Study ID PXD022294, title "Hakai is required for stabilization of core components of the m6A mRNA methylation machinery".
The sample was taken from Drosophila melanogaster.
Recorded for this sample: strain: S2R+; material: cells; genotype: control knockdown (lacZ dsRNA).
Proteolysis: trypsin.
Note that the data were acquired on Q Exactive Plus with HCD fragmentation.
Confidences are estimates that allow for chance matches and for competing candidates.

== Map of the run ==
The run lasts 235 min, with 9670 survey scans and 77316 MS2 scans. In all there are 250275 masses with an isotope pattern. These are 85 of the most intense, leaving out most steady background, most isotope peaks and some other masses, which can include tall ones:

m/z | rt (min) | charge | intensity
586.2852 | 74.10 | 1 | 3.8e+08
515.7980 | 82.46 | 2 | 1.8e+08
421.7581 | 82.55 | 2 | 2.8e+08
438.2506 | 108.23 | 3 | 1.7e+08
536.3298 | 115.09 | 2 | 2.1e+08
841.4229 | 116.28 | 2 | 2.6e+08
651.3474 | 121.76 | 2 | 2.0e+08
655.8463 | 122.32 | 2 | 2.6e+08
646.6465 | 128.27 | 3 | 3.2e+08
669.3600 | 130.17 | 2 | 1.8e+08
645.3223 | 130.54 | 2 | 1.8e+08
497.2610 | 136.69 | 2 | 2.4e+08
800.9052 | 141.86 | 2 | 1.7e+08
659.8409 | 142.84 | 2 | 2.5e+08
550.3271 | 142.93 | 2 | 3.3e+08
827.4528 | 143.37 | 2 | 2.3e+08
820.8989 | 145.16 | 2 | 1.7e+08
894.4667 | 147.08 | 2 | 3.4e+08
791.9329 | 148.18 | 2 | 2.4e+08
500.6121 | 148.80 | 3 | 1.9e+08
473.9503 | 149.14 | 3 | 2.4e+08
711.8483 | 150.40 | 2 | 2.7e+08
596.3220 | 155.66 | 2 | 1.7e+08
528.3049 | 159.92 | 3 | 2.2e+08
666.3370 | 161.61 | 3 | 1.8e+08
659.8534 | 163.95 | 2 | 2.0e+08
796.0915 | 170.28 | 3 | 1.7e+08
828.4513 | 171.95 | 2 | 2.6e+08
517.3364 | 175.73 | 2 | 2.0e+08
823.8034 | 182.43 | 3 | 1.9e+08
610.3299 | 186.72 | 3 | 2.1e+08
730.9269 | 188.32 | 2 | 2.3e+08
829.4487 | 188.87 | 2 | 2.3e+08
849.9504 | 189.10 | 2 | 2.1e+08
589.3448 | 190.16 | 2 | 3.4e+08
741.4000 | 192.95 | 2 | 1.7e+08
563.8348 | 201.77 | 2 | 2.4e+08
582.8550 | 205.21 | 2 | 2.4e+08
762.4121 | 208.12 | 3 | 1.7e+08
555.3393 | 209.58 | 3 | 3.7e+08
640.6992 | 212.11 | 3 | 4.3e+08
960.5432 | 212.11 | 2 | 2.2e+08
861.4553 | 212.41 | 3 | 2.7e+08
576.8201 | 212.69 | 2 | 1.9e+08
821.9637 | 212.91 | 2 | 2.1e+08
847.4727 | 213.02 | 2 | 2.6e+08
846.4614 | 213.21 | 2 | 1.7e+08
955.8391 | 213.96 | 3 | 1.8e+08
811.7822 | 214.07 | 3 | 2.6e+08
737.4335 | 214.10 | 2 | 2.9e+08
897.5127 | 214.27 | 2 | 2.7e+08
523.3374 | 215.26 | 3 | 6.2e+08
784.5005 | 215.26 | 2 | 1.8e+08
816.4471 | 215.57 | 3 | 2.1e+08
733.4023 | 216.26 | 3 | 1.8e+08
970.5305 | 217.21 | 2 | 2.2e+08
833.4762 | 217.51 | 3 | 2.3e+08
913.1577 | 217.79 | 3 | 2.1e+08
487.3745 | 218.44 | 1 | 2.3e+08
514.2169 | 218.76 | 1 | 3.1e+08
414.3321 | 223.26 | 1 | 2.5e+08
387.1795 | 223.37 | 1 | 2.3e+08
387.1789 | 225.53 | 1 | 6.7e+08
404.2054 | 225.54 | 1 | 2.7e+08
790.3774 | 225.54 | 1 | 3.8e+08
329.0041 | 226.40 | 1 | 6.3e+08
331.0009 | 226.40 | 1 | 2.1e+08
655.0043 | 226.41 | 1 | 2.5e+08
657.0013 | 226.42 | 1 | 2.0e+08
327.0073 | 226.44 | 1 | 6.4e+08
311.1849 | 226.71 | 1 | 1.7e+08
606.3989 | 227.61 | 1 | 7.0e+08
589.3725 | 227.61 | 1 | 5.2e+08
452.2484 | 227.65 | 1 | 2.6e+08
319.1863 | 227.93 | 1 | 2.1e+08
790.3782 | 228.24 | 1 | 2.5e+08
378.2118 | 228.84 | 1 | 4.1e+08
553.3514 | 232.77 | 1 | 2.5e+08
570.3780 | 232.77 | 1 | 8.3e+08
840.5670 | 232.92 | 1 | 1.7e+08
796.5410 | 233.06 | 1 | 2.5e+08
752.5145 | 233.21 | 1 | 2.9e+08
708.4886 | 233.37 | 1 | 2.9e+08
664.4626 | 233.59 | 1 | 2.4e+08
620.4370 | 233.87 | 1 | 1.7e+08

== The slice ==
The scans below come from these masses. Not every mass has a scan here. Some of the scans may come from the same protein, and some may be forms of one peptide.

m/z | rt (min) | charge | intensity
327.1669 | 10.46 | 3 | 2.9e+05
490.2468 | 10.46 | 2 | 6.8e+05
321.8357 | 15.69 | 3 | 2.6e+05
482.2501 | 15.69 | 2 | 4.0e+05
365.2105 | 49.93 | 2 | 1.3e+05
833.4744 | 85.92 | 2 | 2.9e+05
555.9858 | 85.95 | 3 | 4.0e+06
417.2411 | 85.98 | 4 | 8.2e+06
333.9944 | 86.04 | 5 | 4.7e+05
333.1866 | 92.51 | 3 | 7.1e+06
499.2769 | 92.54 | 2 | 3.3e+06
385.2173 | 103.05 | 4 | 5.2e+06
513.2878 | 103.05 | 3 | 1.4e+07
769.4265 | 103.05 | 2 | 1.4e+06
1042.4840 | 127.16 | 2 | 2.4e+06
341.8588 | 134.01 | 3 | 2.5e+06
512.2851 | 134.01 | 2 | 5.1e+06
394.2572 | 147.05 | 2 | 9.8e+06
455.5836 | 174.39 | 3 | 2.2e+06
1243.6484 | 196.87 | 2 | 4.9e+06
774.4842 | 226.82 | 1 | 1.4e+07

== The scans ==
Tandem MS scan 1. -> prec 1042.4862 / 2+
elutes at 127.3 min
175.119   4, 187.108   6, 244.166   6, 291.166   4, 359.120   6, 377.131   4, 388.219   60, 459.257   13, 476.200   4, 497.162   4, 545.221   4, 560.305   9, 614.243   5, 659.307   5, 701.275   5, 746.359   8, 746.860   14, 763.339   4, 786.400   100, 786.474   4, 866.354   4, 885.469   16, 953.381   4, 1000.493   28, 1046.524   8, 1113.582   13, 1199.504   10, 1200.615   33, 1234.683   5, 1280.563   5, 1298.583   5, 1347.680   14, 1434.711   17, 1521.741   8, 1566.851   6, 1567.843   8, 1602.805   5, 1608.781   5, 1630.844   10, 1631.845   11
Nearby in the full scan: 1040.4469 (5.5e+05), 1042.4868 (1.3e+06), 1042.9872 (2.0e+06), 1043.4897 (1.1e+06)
Assignments: 291.166 y3 +SGK, 388.219 y4 +P, 459.257 y5 +A, 560.305 y6 +T, 786.400 y8 +PE, 885.469 y9 +V, 1000.493 y10 +D, 1113.582 y11 +I, 1200.615 y12 +S, 1347.680 y13 +F, 1434.711 y14 +S, 1521.741 y15 +S, 1608.781 y16 +S, 187.108 b2 +VS, 476.200 b5 +SDS, 1199.504 b12, 1298.583 b13 +V, 545.221 b6-H2O, 866.354 b9-H2O, 953.381 b10-H2O, 1280.563 b13-H2O, 377.131 int SSDS
Best hit: VSSDSSSSFSIDVPETAPSGK
Confidence: secure, 99%
Source protein: G-protein coupled receptor moody (moody, Q9W534)

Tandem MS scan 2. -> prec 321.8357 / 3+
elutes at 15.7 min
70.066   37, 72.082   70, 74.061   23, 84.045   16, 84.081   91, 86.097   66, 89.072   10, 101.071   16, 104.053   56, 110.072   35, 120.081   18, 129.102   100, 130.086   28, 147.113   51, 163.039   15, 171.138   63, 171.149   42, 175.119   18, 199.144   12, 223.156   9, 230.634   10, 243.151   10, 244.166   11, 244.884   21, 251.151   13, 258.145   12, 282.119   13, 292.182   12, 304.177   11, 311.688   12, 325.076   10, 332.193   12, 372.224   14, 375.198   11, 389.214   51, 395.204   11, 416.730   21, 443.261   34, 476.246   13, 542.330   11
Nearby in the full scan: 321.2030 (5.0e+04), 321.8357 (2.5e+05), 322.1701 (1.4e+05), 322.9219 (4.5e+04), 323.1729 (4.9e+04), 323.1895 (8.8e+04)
Assignments: 147.113 y1 +K, 74.061 y1^2, 332.193 y3 +GQ, 389.214 y4 +G, 476.246 y5 +S, 416.730 y8^2 +KDL, 129.102 y1-H2O, 130.086 y1-NH3, 258.145 y2-NH3, 84.045 Imm-Q-NH3, 84.081 Imm-K-NH3, 86.097 Imm-L/I, 101.071 Imm-Q, 104.053 Imm-M
Best hit: MKDLSGGQK
Confidence: secure, 99%
Source protein: ATP-binding cassette sub-family F member 1 (Dmel\CG1703, Q9VYW4)

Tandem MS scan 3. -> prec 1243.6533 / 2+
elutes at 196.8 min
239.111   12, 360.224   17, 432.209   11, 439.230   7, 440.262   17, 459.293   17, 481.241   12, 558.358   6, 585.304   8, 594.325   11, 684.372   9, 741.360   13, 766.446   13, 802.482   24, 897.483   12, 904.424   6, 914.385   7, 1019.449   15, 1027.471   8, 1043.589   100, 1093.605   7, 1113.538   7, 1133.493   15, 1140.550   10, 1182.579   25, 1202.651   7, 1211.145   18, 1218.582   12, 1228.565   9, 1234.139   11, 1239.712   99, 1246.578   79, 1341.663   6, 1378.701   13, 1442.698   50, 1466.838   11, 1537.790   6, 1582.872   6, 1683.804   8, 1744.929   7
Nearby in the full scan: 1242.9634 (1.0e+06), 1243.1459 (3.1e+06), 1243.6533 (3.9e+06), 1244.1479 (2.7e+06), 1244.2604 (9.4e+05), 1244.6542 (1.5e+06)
Assignments: -
Best hit: no peptide assigned

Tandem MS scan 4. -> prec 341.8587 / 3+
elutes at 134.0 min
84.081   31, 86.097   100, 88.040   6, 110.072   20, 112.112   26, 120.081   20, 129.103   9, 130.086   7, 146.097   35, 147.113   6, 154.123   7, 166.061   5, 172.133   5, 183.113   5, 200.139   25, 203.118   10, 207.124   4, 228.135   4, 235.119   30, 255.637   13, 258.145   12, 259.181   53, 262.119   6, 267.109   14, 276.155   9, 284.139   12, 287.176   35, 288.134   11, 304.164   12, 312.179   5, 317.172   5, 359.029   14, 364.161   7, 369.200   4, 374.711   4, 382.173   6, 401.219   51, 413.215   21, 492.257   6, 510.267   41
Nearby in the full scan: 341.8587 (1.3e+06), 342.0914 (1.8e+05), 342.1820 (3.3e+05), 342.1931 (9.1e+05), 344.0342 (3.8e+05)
Assignments: 147.113 y1 +K, 276.155 y2 +E, 413.215 y3 +H, 510.267 y4 +P, 255.637 y4^2, 312.179 y5^2 +L, 369.200 y6^2 +N, 287.176 b2 +[Delta:H(2)C(2)]-LF, 401.219 b3 +N, 374.711 b6^2 +LPH, 129.103 y1-H2O, 130.086 y1-NH3, 258.145 y2-H2O, 492.257 y4-H2O, 112.112 a1, 259.181 a2, 200.139 int NL-CO, 207.124 int PH-CO, 228.135 int NL, 235.119 int PH, 262.119 int FN, 267.109 int HE, 364.161 int PHE, 84.081 Imm-K-NH3, 86.097 Imm-L/I, 110.072 Imm-H, 120.081 Imm-F
Best hit: [Delta:H(2)C(2)]-LFNLPHEK
Confidence: probable, 85%
Not ruled out: something else, outside chance, 15%
Source protein: ATP-binding cassette sub-family F member 1 (Dmel\CG1703, Q9VYW4)

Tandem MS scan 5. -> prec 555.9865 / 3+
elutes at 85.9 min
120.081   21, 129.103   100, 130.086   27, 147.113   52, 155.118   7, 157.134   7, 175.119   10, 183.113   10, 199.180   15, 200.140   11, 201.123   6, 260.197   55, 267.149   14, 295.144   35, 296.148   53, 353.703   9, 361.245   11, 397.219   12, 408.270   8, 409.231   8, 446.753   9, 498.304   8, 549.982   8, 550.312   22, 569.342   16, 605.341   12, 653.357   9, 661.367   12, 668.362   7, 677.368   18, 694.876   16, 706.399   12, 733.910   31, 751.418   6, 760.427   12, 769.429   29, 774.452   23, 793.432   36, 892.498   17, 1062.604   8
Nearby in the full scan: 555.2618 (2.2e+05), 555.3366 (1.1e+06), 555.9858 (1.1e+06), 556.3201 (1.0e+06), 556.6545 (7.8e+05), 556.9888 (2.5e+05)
Assignments: 147.113 y1 +K, 260.197 y2 +I, 361.245 y3 +T, 498.304 y4 +H, 569.342 y5 +A, 706.399 y6 +H, 353.703 y6^2, 793.432 y7 +S, 397.219 y7^2, 892.498 y8 +V, 446.753 y8^2, 1062.604 y10 +GL, 605.341 y11^2 +F, 677.368 y13^2 +GS, 733.910 y14^2 +L, 769.429 y15^2 +A, 200.140 b2 +KA, 661.367 b7, 774.452 b8 +L, 653.357 b13^2, 760.427 b15^2 +TI, 129.103 y1-H2O, 130.086 y1-NH3, 668.362 y13-H2O^2, 183.113 b2-NH3, 694.876 b14-H2O^2, 751.418 b15-H2O^2, 549.982 precursor-H2O^3, 550.312 precursor-NH3^3, 120.081 Imm-F
Best hit: KALGSFGLVSHAHTIK
Confidence: secure, 99%
Source protein: ATP-binding cassette sub-family F member 1 (Dmel\CG1703, Q9VYW4)

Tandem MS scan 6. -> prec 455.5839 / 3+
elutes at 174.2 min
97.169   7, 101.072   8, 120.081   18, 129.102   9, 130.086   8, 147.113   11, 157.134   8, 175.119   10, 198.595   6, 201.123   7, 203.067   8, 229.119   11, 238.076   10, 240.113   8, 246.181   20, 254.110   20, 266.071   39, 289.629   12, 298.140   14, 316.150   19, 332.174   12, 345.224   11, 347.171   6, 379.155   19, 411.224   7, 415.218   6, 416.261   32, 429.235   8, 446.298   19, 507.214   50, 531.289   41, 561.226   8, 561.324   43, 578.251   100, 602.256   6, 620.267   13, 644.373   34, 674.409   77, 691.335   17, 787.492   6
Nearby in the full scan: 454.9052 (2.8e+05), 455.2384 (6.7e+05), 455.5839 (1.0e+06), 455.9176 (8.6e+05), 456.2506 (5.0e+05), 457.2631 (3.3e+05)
Assignments: -
Best hit: unassigned
Part of the spectrum fits: SDFAQAVIDAGLR (3+), giving 175.119 y1, 203.067 b2, 345.224 y3, 416.261 y4, 531.289 y5, 620.267 b6, 644.373 y6

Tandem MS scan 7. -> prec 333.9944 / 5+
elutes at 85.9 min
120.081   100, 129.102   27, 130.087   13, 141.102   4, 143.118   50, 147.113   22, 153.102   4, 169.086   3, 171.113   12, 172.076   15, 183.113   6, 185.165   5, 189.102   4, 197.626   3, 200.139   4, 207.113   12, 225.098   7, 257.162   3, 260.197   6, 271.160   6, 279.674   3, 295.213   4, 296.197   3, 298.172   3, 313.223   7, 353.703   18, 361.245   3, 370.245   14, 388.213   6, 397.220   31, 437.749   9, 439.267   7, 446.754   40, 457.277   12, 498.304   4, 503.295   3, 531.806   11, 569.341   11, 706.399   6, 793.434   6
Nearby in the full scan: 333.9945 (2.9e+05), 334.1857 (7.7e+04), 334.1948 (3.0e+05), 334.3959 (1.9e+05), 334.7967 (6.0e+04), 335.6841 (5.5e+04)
The same neutral mass as scan 5, in a different charge state and at about the same time. Shared peaks include scan 5's y3, y4, y5, y6, y6^2, y7, y7^2 and y8^2.
Assignments: 147.113 y1 +K, 260.197 y2 +I, 361.245 y3 +T, 498.304 y4 +H, 569.341 y5 +A, 706.399 y6 +H, 353.703 y6^2, 793.434 y7 +S, 397.220 y7^2, 446.754 y8^2 +V, 298.172 y8^3, 503.295 y9^2 +L, 531.806 y10^2 +G, 200.139 b2 +KA, 313.223 b3 +L, 370.245 b4 +G, 457.277 b5 +S, 129.102 y1-H2O, 130.087 y1-NH3, 388.213 y7-H2O^2, 437.749 y8-H2O^2, 183.113 b2-NH3, 295.213 b3-H2O, 296.197 b3-NH3, 439.267 b5-H2O, 143.118 int LG-CO, 171.113 int LG, 225.098 int SH, 120.081 Imm-F
Best hit: KALGSFGLVSHAHTIK
Confidence: secure, 99%
Source protein: ATP-binding cassette sub-family F member 1 (Dmel\CG1703, Q9VYW4)

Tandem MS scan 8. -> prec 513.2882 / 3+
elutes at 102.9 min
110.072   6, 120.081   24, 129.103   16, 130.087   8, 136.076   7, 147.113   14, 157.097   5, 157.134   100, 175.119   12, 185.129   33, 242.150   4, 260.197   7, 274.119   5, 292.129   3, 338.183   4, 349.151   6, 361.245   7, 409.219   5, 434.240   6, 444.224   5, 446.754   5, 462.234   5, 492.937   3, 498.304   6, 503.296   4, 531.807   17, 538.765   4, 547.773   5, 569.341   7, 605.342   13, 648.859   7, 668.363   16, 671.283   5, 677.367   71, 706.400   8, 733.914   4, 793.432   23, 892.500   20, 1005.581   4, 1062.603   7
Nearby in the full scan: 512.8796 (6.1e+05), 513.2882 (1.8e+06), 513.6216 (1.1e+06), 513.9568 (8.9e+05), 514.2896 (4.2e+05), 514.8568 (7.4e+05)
Against scan 7, this peptide measures about 128.09 Da lighter. Shared peaks include scan 7's y3, y4, y5, y6, y7, y8^2, y9^2 and y10^2. Shifted by that mass: scan 7's b3 to 185.129 (b2 here), b4 to 242.150 (b3 here).
Assignments: 147.113 y1 +K, 260.197 y2 +I, 361.245 y3 +T, 498.304 y4 +H, 569.341 y5 +A, 706.400 y6 +H, 793.432 y7 +S, 892.500 y8 +V, 446.754 y8^2, 1005.581 y9 +L, 503.296 y9^2, 1062.603 y10 +G, 531.807 y10^2, 605.342 y11^2 +F, 648.859 y12^2 +S, 677.367 y13^2 +G, 733.914 y14^2 +L, 185.129 b2 +AL, 242.150 b3 +G, 129.103 y1-H2O, 130.087 y1-NH3, 668.363 y13-H2O^2, 157.134 a2, 274.119 int GSF-H2O, 292.129 int GSF, 349.151 int GSFG, 110.072 Imm-H, 120.081 Imm-F
Best hit: ALGSFGLVSHAHTIK
Confidence: secure, 99%
Source protein: ATP-binding cassette sub-family F member 1 (Dmel\CG1703, Q9VYW4)

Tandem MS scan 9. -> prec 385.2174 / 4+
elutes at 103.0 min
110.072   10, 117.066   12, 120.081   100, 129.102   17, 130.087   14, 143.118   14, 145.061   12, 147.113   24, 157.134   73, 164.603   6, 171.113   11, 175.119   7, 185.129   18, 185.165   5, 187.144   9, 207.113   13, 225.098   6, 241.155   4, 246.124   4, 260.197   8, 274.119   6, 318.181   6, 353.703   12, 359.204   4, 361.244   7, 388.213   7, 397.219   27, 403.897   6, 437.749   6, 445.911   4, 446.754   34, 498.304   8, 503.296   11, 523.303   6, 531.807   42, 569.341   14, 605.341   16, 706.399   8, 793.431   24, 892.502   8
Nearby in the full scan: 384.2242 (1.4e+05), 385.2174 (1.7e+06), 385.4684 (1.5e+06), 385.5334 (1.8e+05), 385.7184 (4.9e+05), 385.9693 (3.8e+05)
The same neutral mass as scan 8, in a different charge state and at about the same time. Recurring here: that scan's y5, y6, y7, y8, y8^2, y9^2, y10^2 and y11^2.
Assignments: 147.113 y1 +K, 260.197 y2 +I, 361.244 y3 +T, 498.304 y4 +H, 569.341 y5 +A, 706.399 y6 +H, 353.703 y6^2, 793.431 y7 +S, 397.219 y7^2, 892.502 y8 +V, 446.754 y8^2, 503.296 y9^2 +L, 531.807 y10^2 +G, 605.341 y11^2 +F, 403.897 y11^3, 185.129 b2 +AL, 129.102 y1-H2O, 130.087 y1-NH3, 388.213 y7-H2O^2, 437.749 y8-H2O^2, 157.134 a2, 117.066 int GS-CO, 143.118 int LG-CO, 145.061 int GS, 171.113 int LG, 225.098 int SH, 318.181 int FGL, 110.072 Imm-H, 120.081 Imm-F
Best hit: ALGSFGLVSHAHTIK
Confidence: secure, 99%
Source protein: ATP-binding cassette sub-family F member 1 (Dmel\CG1703, Q9VYW4)

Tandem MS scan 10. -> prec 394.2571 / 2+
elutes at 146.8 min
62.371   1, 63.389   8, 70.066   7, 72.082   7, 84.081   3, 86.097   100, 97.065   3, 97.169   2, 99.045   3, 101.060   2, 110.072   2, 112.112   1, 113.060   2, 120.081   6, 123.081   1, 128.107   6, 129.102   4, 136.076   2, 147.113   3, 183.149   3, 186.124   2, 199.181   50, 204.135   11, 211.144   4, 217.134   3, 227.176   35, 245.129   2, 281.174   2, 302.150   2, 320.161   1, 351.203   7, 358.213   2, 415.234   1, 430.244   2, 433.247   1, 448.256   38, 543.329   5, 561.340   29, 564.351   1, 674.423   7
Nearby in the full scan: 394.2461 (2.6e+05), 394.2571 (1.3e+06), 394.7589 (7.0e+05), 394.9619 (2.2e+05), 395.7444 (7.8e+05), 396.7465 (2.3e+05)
Assignments: 147.113 y1 +K, 204.135 y2 +G, 351.203 y3 +F, 448.256 y4 +P, 561.340 y5 +L, 281.174 y5^2, 674.423 y6 +L, 227.176 b2 +LL, 129.102 y1-H2O, 186.124 y2-H2O, 430.244 y4-H2O, 199.181 a2, 183.149 int LP-CO, 211.144 int LP, 217.134 int PF-CO, 245.129 int PF, 302.150 int PFG, 358.213 int LPF, 415.234 int LPFG, 70.066 Imm-P, 84.081 Imm-K-NH3, 86.097 Imm-L/I, 120.081 Imm-F
Best hit: LLLPFGK
Confidence: secure, 98%
Source protein: G-protein coupled receptor moody (moody, Q9W534) (or a close relative)

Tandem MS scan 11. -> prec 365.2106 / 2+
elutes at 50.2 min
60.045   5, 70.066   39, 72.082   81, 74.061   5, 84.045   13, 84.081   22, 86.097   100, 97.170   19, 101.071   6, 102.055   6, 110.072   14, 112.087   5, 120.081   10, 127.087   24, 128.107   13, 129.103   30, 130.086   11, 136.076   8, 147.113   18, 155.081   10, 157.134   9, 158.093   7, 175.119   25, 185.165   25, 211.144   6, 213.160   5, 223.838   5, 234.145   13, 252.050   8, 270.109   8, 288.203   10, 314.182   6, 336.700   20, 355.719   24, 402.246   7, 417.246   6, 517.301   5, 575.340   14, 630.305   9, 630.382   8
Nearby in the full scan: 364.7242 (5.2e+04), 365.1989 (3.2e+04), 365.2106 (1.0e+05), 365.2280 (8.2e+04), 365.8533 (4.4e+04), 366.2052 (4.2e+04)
Assignments: 147.113 y1 +K, 234.145 y2 +S, 575.340 y5 +DLI, 336.700 y6^2 +P, 155.081 b2 +GP, 270.109 b3 +D, 129.103 y1-H2O, 130.086 y1-NH3, 127.087 a2, 60.045 Imm-S, 70.066 Imm-P, 84.081 Imm-K-NH3, 86.097 Imm-L/I
Best hit: GPDLISK
Confidence: probable, 85%
Not ruled out: GPDILSK, outside chance, 10%
I/L variants: identical fragment masses.
Source protein: G-protein coupled receptor moody (moody, Q9W534)

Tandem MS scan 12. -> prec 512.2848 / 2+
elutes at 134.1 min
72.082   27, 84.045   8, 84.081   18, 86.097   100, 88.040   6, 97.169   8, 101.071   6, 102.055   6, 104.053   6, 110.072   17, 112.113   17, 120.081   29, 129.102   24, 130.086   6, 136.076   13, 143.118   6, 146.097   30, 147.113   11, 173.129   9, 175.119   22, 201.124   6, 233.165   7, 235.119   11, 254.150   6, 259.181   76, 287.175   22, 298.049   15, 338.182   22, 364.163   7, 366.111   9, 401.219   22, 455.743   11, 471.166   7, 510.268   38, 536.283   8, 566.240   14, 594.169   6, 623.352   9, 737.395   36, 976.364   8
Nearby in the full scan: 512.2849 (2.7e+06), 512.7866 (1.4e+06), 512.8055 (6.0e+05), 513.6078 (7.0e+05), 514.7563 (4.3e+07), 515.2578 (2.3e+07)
Assignments: 147.113 y1 +K, 510.268 y4 +PHE, 623.352 y5 +L, 737.395 y6 +N, 287.175 b2 +[Delta:H(2)C(2)]-LF, 401.219 b3 +N, 129.102 y1-H2O, 130.086 y1-NH3, 112.113 a1, 259.181 a2, 235.119 int PH, 364.163 int PHE, 84.045 Imm-E-H2O, 84.081 Imm-K-NH3, 86.097 Imm-L/I, 102.055 Imm-E, 110.072 Imm-H, 120.081 Imm-F
Best hit: [Delta:H(2)C(2)]-LFNLPHEK
Confidence: outside chance, 35%
Not ruled out: something else, favoured, 65%
Source protein: ATP-binding cassette sub-family F member 1 (Dmel\CG1703, Q9VYW4), if the peptide is right

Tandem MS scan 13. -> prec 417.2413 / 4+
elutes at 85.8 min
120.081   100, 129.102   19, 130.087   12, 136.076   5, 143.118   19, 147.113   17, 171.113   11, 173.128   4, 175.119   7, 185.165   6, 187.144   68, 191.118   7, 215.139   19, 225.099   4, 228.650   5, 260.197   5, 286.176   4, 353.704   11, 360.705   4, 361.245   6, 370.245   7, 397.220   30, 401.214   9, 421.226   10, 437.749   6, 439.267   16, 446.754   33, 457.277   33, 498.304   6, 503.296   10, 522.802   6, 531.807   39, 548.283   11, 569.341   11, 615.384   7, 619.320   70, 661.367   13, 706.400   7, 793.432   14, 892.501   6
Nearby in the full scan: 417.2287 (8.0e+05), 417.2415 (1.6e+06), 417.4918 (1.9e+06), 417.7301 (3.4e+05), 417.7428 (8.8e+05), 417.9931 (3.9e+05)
Same neutral mass as scan 7, at another charge and at about the same time. The peaks in common include that scan's y5, y6, y6^2, y7, y7^2, y8^2, y9^2 and y10^2.
Assignments: 147.113 y1 +K, 260.197 y2 +I, 361.245 y3 +T, 498.304 y4 +H, 569.341 y5 +A, 706.400 y6 +H, 353.704 y6^2, 793.432 y7 +S, 397.220 y7^2, 892.501 y8 +V, 446.754 y8^2, 503.296 y9^2 +L, 531.807 y10^2 +G, 370.245 b4, 457.277 b5 +S, 661.367 b7 +FG, 129.102 y1-H2O, 130.087 y1-NH3, 437.749 y8-H2O^2, 522.802 y10-H2O^2, 439.267 b5-H2O, 143.118 int LG-CO, 171.113 int LG, 187.144 int TI-CO, 215.139 int TI, 225.099 int SH, 120.081 Imm-F
Best hit: KALGSFGLVSHAHTIK
Confidence: secure, 99%
Source protein: ATP-binding cassette sub-family F member 1 (Dmel\CG1703, Q9VYW4)

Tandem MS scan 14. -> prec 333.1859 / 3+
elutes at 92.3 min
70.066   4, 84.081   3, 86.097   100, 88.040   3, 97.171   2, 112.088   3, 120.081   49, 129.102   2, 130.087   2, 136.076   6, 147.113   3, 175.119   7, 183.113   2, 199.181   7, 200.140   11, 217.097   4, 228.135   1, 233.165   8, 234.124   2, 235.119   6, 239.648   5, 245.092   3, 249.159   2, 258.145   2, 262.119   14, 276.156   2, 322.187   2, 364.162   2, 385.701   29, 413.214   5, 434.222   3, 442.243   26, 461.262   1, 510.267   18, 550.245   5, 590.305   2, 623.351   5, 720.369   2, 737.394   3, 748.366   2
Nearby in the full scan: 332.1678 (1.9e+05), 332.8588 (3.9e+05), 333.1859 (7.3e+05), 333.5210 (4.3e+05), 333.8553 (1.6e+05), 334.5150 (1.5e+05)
Relative to scan 4, the neutral mass is about 26.02 Da lighter. Shared peaks include scan 4's y1, y2, y3 and y4.
Assignments: 147.113 y1 +K, 276.156 y2 +E, 413.214 y3 +H, 510.267 y4 +P, 623.351 y5 +L, 737.394 y6 +N, 129.102 y1-H2O, 130.087 y1-NH3, 258.145 y2-H2O, 720.369 y6-NH3, 434.222 y7-NH3^2, 233.165 a2, 200.140 int NL-CO, 228.135 int NL, 234.124 int FN-CO, 235.119 int PH, 262.119 int FN, 364.162 int PHE, 70.066 Imm-P, 84.081 Imm-K-NH3, 86.097 Imm-L/I, 120.081 Imm-F
Best hit: LFNLPHEK
Confidence: secure, 99%
Source protein: ATP-binding cassette sub-family F member 1 (Dmel\CG1703, Q9VYW4)

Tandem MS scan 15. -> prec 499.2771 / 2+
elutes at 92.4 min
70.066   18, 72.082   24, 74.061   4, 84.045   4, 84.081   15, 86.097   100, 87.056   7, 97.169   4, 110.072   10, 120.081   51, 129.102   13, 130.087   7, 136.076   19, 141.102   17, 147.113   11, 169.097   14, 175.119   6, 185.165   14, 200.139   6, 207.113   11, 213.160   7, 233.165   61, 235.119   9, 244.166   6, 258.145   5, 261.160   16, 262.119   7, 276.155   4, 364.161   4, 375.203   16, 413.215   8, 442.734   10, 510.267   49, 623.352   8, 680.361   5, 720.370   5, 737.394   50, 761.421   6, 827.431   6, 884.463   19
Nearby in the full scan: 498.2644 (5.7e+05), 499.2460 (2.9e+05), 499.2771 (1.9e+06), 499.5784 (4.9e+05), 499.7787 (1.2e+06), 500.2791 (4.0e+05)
The same neutral mass as scan 14, at another charge and at about the same time. The peaks in common include scan 14's y1, y2, y3, y4, y5 and y6.
Assignments: 147.113 y1 +K, 276.155 y2 +E, 413.215 y3 +H, 510.267 y4 +P, 623.352 y5 +L, 737.394 y6 +N, 884.463 y7 +F, 442.734 y7^2, 261.160 b2 +LF, 375.203 b3 +N, 129.102 y1-H2O, 130.087 y1-NH3, 258.145 y2-H2O, 720.370 y6-NH3, 233.165 a2, 235.119 int PH, 262.119 int FN, 364.161 int PHE, 70.066 Imm-P, 84.045 Imm-E-H2O, 84.081 Imm-K-NH3, 86.097 Imm-L/I, 87.056 Imm-N, 110.072 Imm-H, 120.081 Imm-F
Best hit: LFNLPHEK
Confidence: secure, 99%
Source protein: ATP-binding cassette sub-family F member 1 (Dmel\CG1703, Q9VYW4)

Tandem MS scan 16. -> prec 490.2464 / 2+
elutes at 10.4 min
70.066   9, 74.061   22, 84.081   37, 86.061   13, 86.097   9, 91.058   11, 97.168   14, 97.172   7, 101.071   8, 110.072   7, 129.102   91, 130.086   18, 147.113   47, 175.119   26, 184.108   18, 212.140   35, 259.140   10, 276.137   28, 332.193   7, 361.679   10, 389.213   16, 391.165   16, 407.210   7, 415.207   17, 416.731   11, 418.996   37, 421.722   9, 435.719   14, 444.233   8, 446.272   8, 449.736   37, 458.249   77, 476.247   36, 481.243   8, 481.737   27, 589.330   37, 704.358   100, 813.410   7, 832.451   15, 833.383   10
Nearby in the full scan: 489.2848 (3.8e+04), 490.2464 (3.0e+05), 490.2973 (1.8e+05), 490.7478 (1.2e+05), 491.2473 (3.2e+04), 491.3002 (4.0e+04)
Relative to scan 2, this peptide measures about 15.99 Da heavier. The peaks in common include scan 2's y1, y3, y4, y5 and y8^2.
Assignments: 147.113 y1 +K, 332.193 y3 +GQ, 389.213 y4 +G, 476.247 y5 +S, 589.330 y6 +L, 704.358 y7 +D, 832.451 y8 +K, 416.731 y8^2, 276.137 b2 +M[Oxidation]K, 391.165 b3 +D, 833.383 b8, 129.102 y1-H2O, 130.086 y1-NH3, 212.140 b2-CH4SO, 458.249 precursor-CH4SO^2, 481.243 precursor-H2O^2, 481.737 precursor-NH3^2, 84.081 Imm-K-NH3, 86.097 Imm-L/I, 101.071 Imm-Q
Best hit: M[Oxidation]KDLSGGQK
Confidence: secure, 99%
Source protein: ATP-binding cassette sub-family F member 1 (Dmel\CG1703, Q9VYW4)

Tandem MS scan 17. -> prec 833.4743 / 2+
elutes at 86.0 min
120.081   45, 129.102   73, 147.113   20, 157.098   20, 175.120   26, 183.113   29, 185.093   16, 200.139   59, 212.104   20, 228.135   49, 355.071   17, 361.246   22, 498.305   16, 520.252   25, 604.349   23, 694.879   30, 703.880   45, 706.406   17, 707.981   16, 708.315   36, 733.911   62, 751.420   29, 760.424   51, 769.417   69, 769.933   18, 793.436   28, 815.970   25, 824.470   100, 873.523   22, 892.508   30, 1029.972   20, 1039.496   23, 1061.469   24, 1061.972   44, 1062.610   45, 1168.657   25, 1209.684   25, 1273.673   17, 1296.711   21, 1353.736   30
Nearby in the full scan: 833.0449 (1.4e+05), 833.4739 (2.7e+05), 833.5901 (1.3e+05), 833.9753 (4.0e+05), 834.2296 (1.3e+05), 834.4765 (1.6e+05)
The same neutral mass as scan 7, at another charge and at about the same time. Recurring here: that scan's b2, y1, y3, y4, y6 and y7.
Assignments: 147.113 y1 +K, 361.246 y3 +TI, 498.305 y4 +H, 706.406 y6 +HA, 793.436 y7 +S, 892.508 y8 +V, 1062.610 y10 +GL, 1209.684 y11 +F, 1296.711 y12 +S, 1353.736 y13 +G, 733.911 y14^2 +L, 200.139 b2 +KA, 604.349 b6, 873.523 b9 +GLV, 1168.657 b12 +SHA, 703.880 b14^2 +HT, 760.424 b15^2 +I, 129.102 y1-H2O, 183.113 b2-NH3, 694.879 b14-H2O^2, 751.420 b15-H2O^2, 824.470 precursor-H2O^2, 120.081 Imm-F
Best hit: KALGSFGLVSHAHTIK
Confidence: secure, 99%
Source protein: ATP-binding cassette sub-family F member 1 (Dmel\CG1703, Q9VYW4)

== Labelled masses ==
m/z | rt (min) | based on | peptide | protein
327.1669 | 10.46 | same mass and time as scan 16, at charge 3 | M[Oxidation]KDLSGGQK | ATP-binding cassette sub-family F member 1 (Q9VYW4)
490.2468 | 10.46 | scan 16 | M[Oxidation]KDLSGGQK | ATP-binding cassette sub-family F member 1 (Q9VYW4)
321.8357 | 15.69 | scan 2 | MKDLSGGQK | ATP-binding cassette sub-family F member 1 (Q9VYW4)
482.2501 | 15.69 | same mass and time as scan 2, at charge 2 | MKDLSGGQK | ATP-binding cassette sub-family F member 1 (Q9VYW4)
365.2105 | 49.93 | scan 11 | GPDLISK | moody
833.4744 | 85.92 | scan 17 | KALGSFGLVSHAHTIK | ATP-binding cassette sub-family F member 1 (Q9VYW4)
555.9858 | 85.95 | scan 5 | KALGSFGLVSHAHTIK | ATP-binding cassette sub-family F member 1 (Q9VYW4)
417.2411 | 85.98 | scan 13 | KALGSFGLVSHAHTIK | ATP-binding cassette sub-family F member 1 (Q9VYW4)
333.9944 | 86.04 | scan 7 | KALGSFGLVSHAHTIK | ATP-binding cassette sub-family F member 1 (Q9VYW4)
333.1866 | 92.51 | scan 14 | LFNLPHEK | ATP-binding cassette sub-family F member 1 (Q9VYW4)
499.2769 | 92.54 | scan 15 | LFNLPHEK | ATP-binding cassette sub-family F member 1 (Q9VYW4)
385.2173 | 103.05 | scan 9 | ALGSFGLVSHAHTIK | ATP-binding cassette sub-family F member 1 (Q9VYW4)
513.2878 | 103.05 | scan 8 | ALGSFGLVSHAHTIK | ATP-binding cassette sub-family F member 1 (Q9VYW4)
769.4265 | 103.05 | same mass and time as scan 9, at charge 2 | ALGSFGLVSHAHTIK | ATP-binding cassette sub-family F member 1 (Q9VYW4)
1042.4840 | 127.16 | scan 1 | VSSDSSSSFSIDVPETAPSGK | moody
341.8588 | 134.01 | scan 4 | [Delta:H(2)C(2)]-LFNLPHEK | ATP-binding cassette sub-family F member 1 (Q9VYW4)
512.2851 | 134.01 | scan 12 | [Delta:H(2)C(2)]-LFNLPHEK (only a guess) | ATP-binding cassette sub-family F member 1 (Q9VYW4), if the peptide is right
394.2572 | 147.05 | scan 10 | LLLPFGK | moody (or a close relative)
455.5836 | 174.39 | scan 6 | unknown | -
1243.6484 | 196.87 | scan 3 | unknown | -
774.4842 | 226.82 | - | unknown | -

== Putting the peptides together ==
- Scans 1, 10 and 11: 3 peptides of G-protein coupled receptor moody (moody, Q9W534). These scans cover residues 270-290, 385-391 and 459-465 of its 670 residues. 1 of the peptides could also come from a close relative.
- Scans 2, 4, 5, 7, 8, 9, 13, 14, 15, 16 and 17: 4 peptides of ATP-binding cassette sub-family F member 1 (Dmel\CG1703, Q9VYW4). These scans cover residues 763-770 and 773-797 of its 901 residues. Scan 12 may belong here too.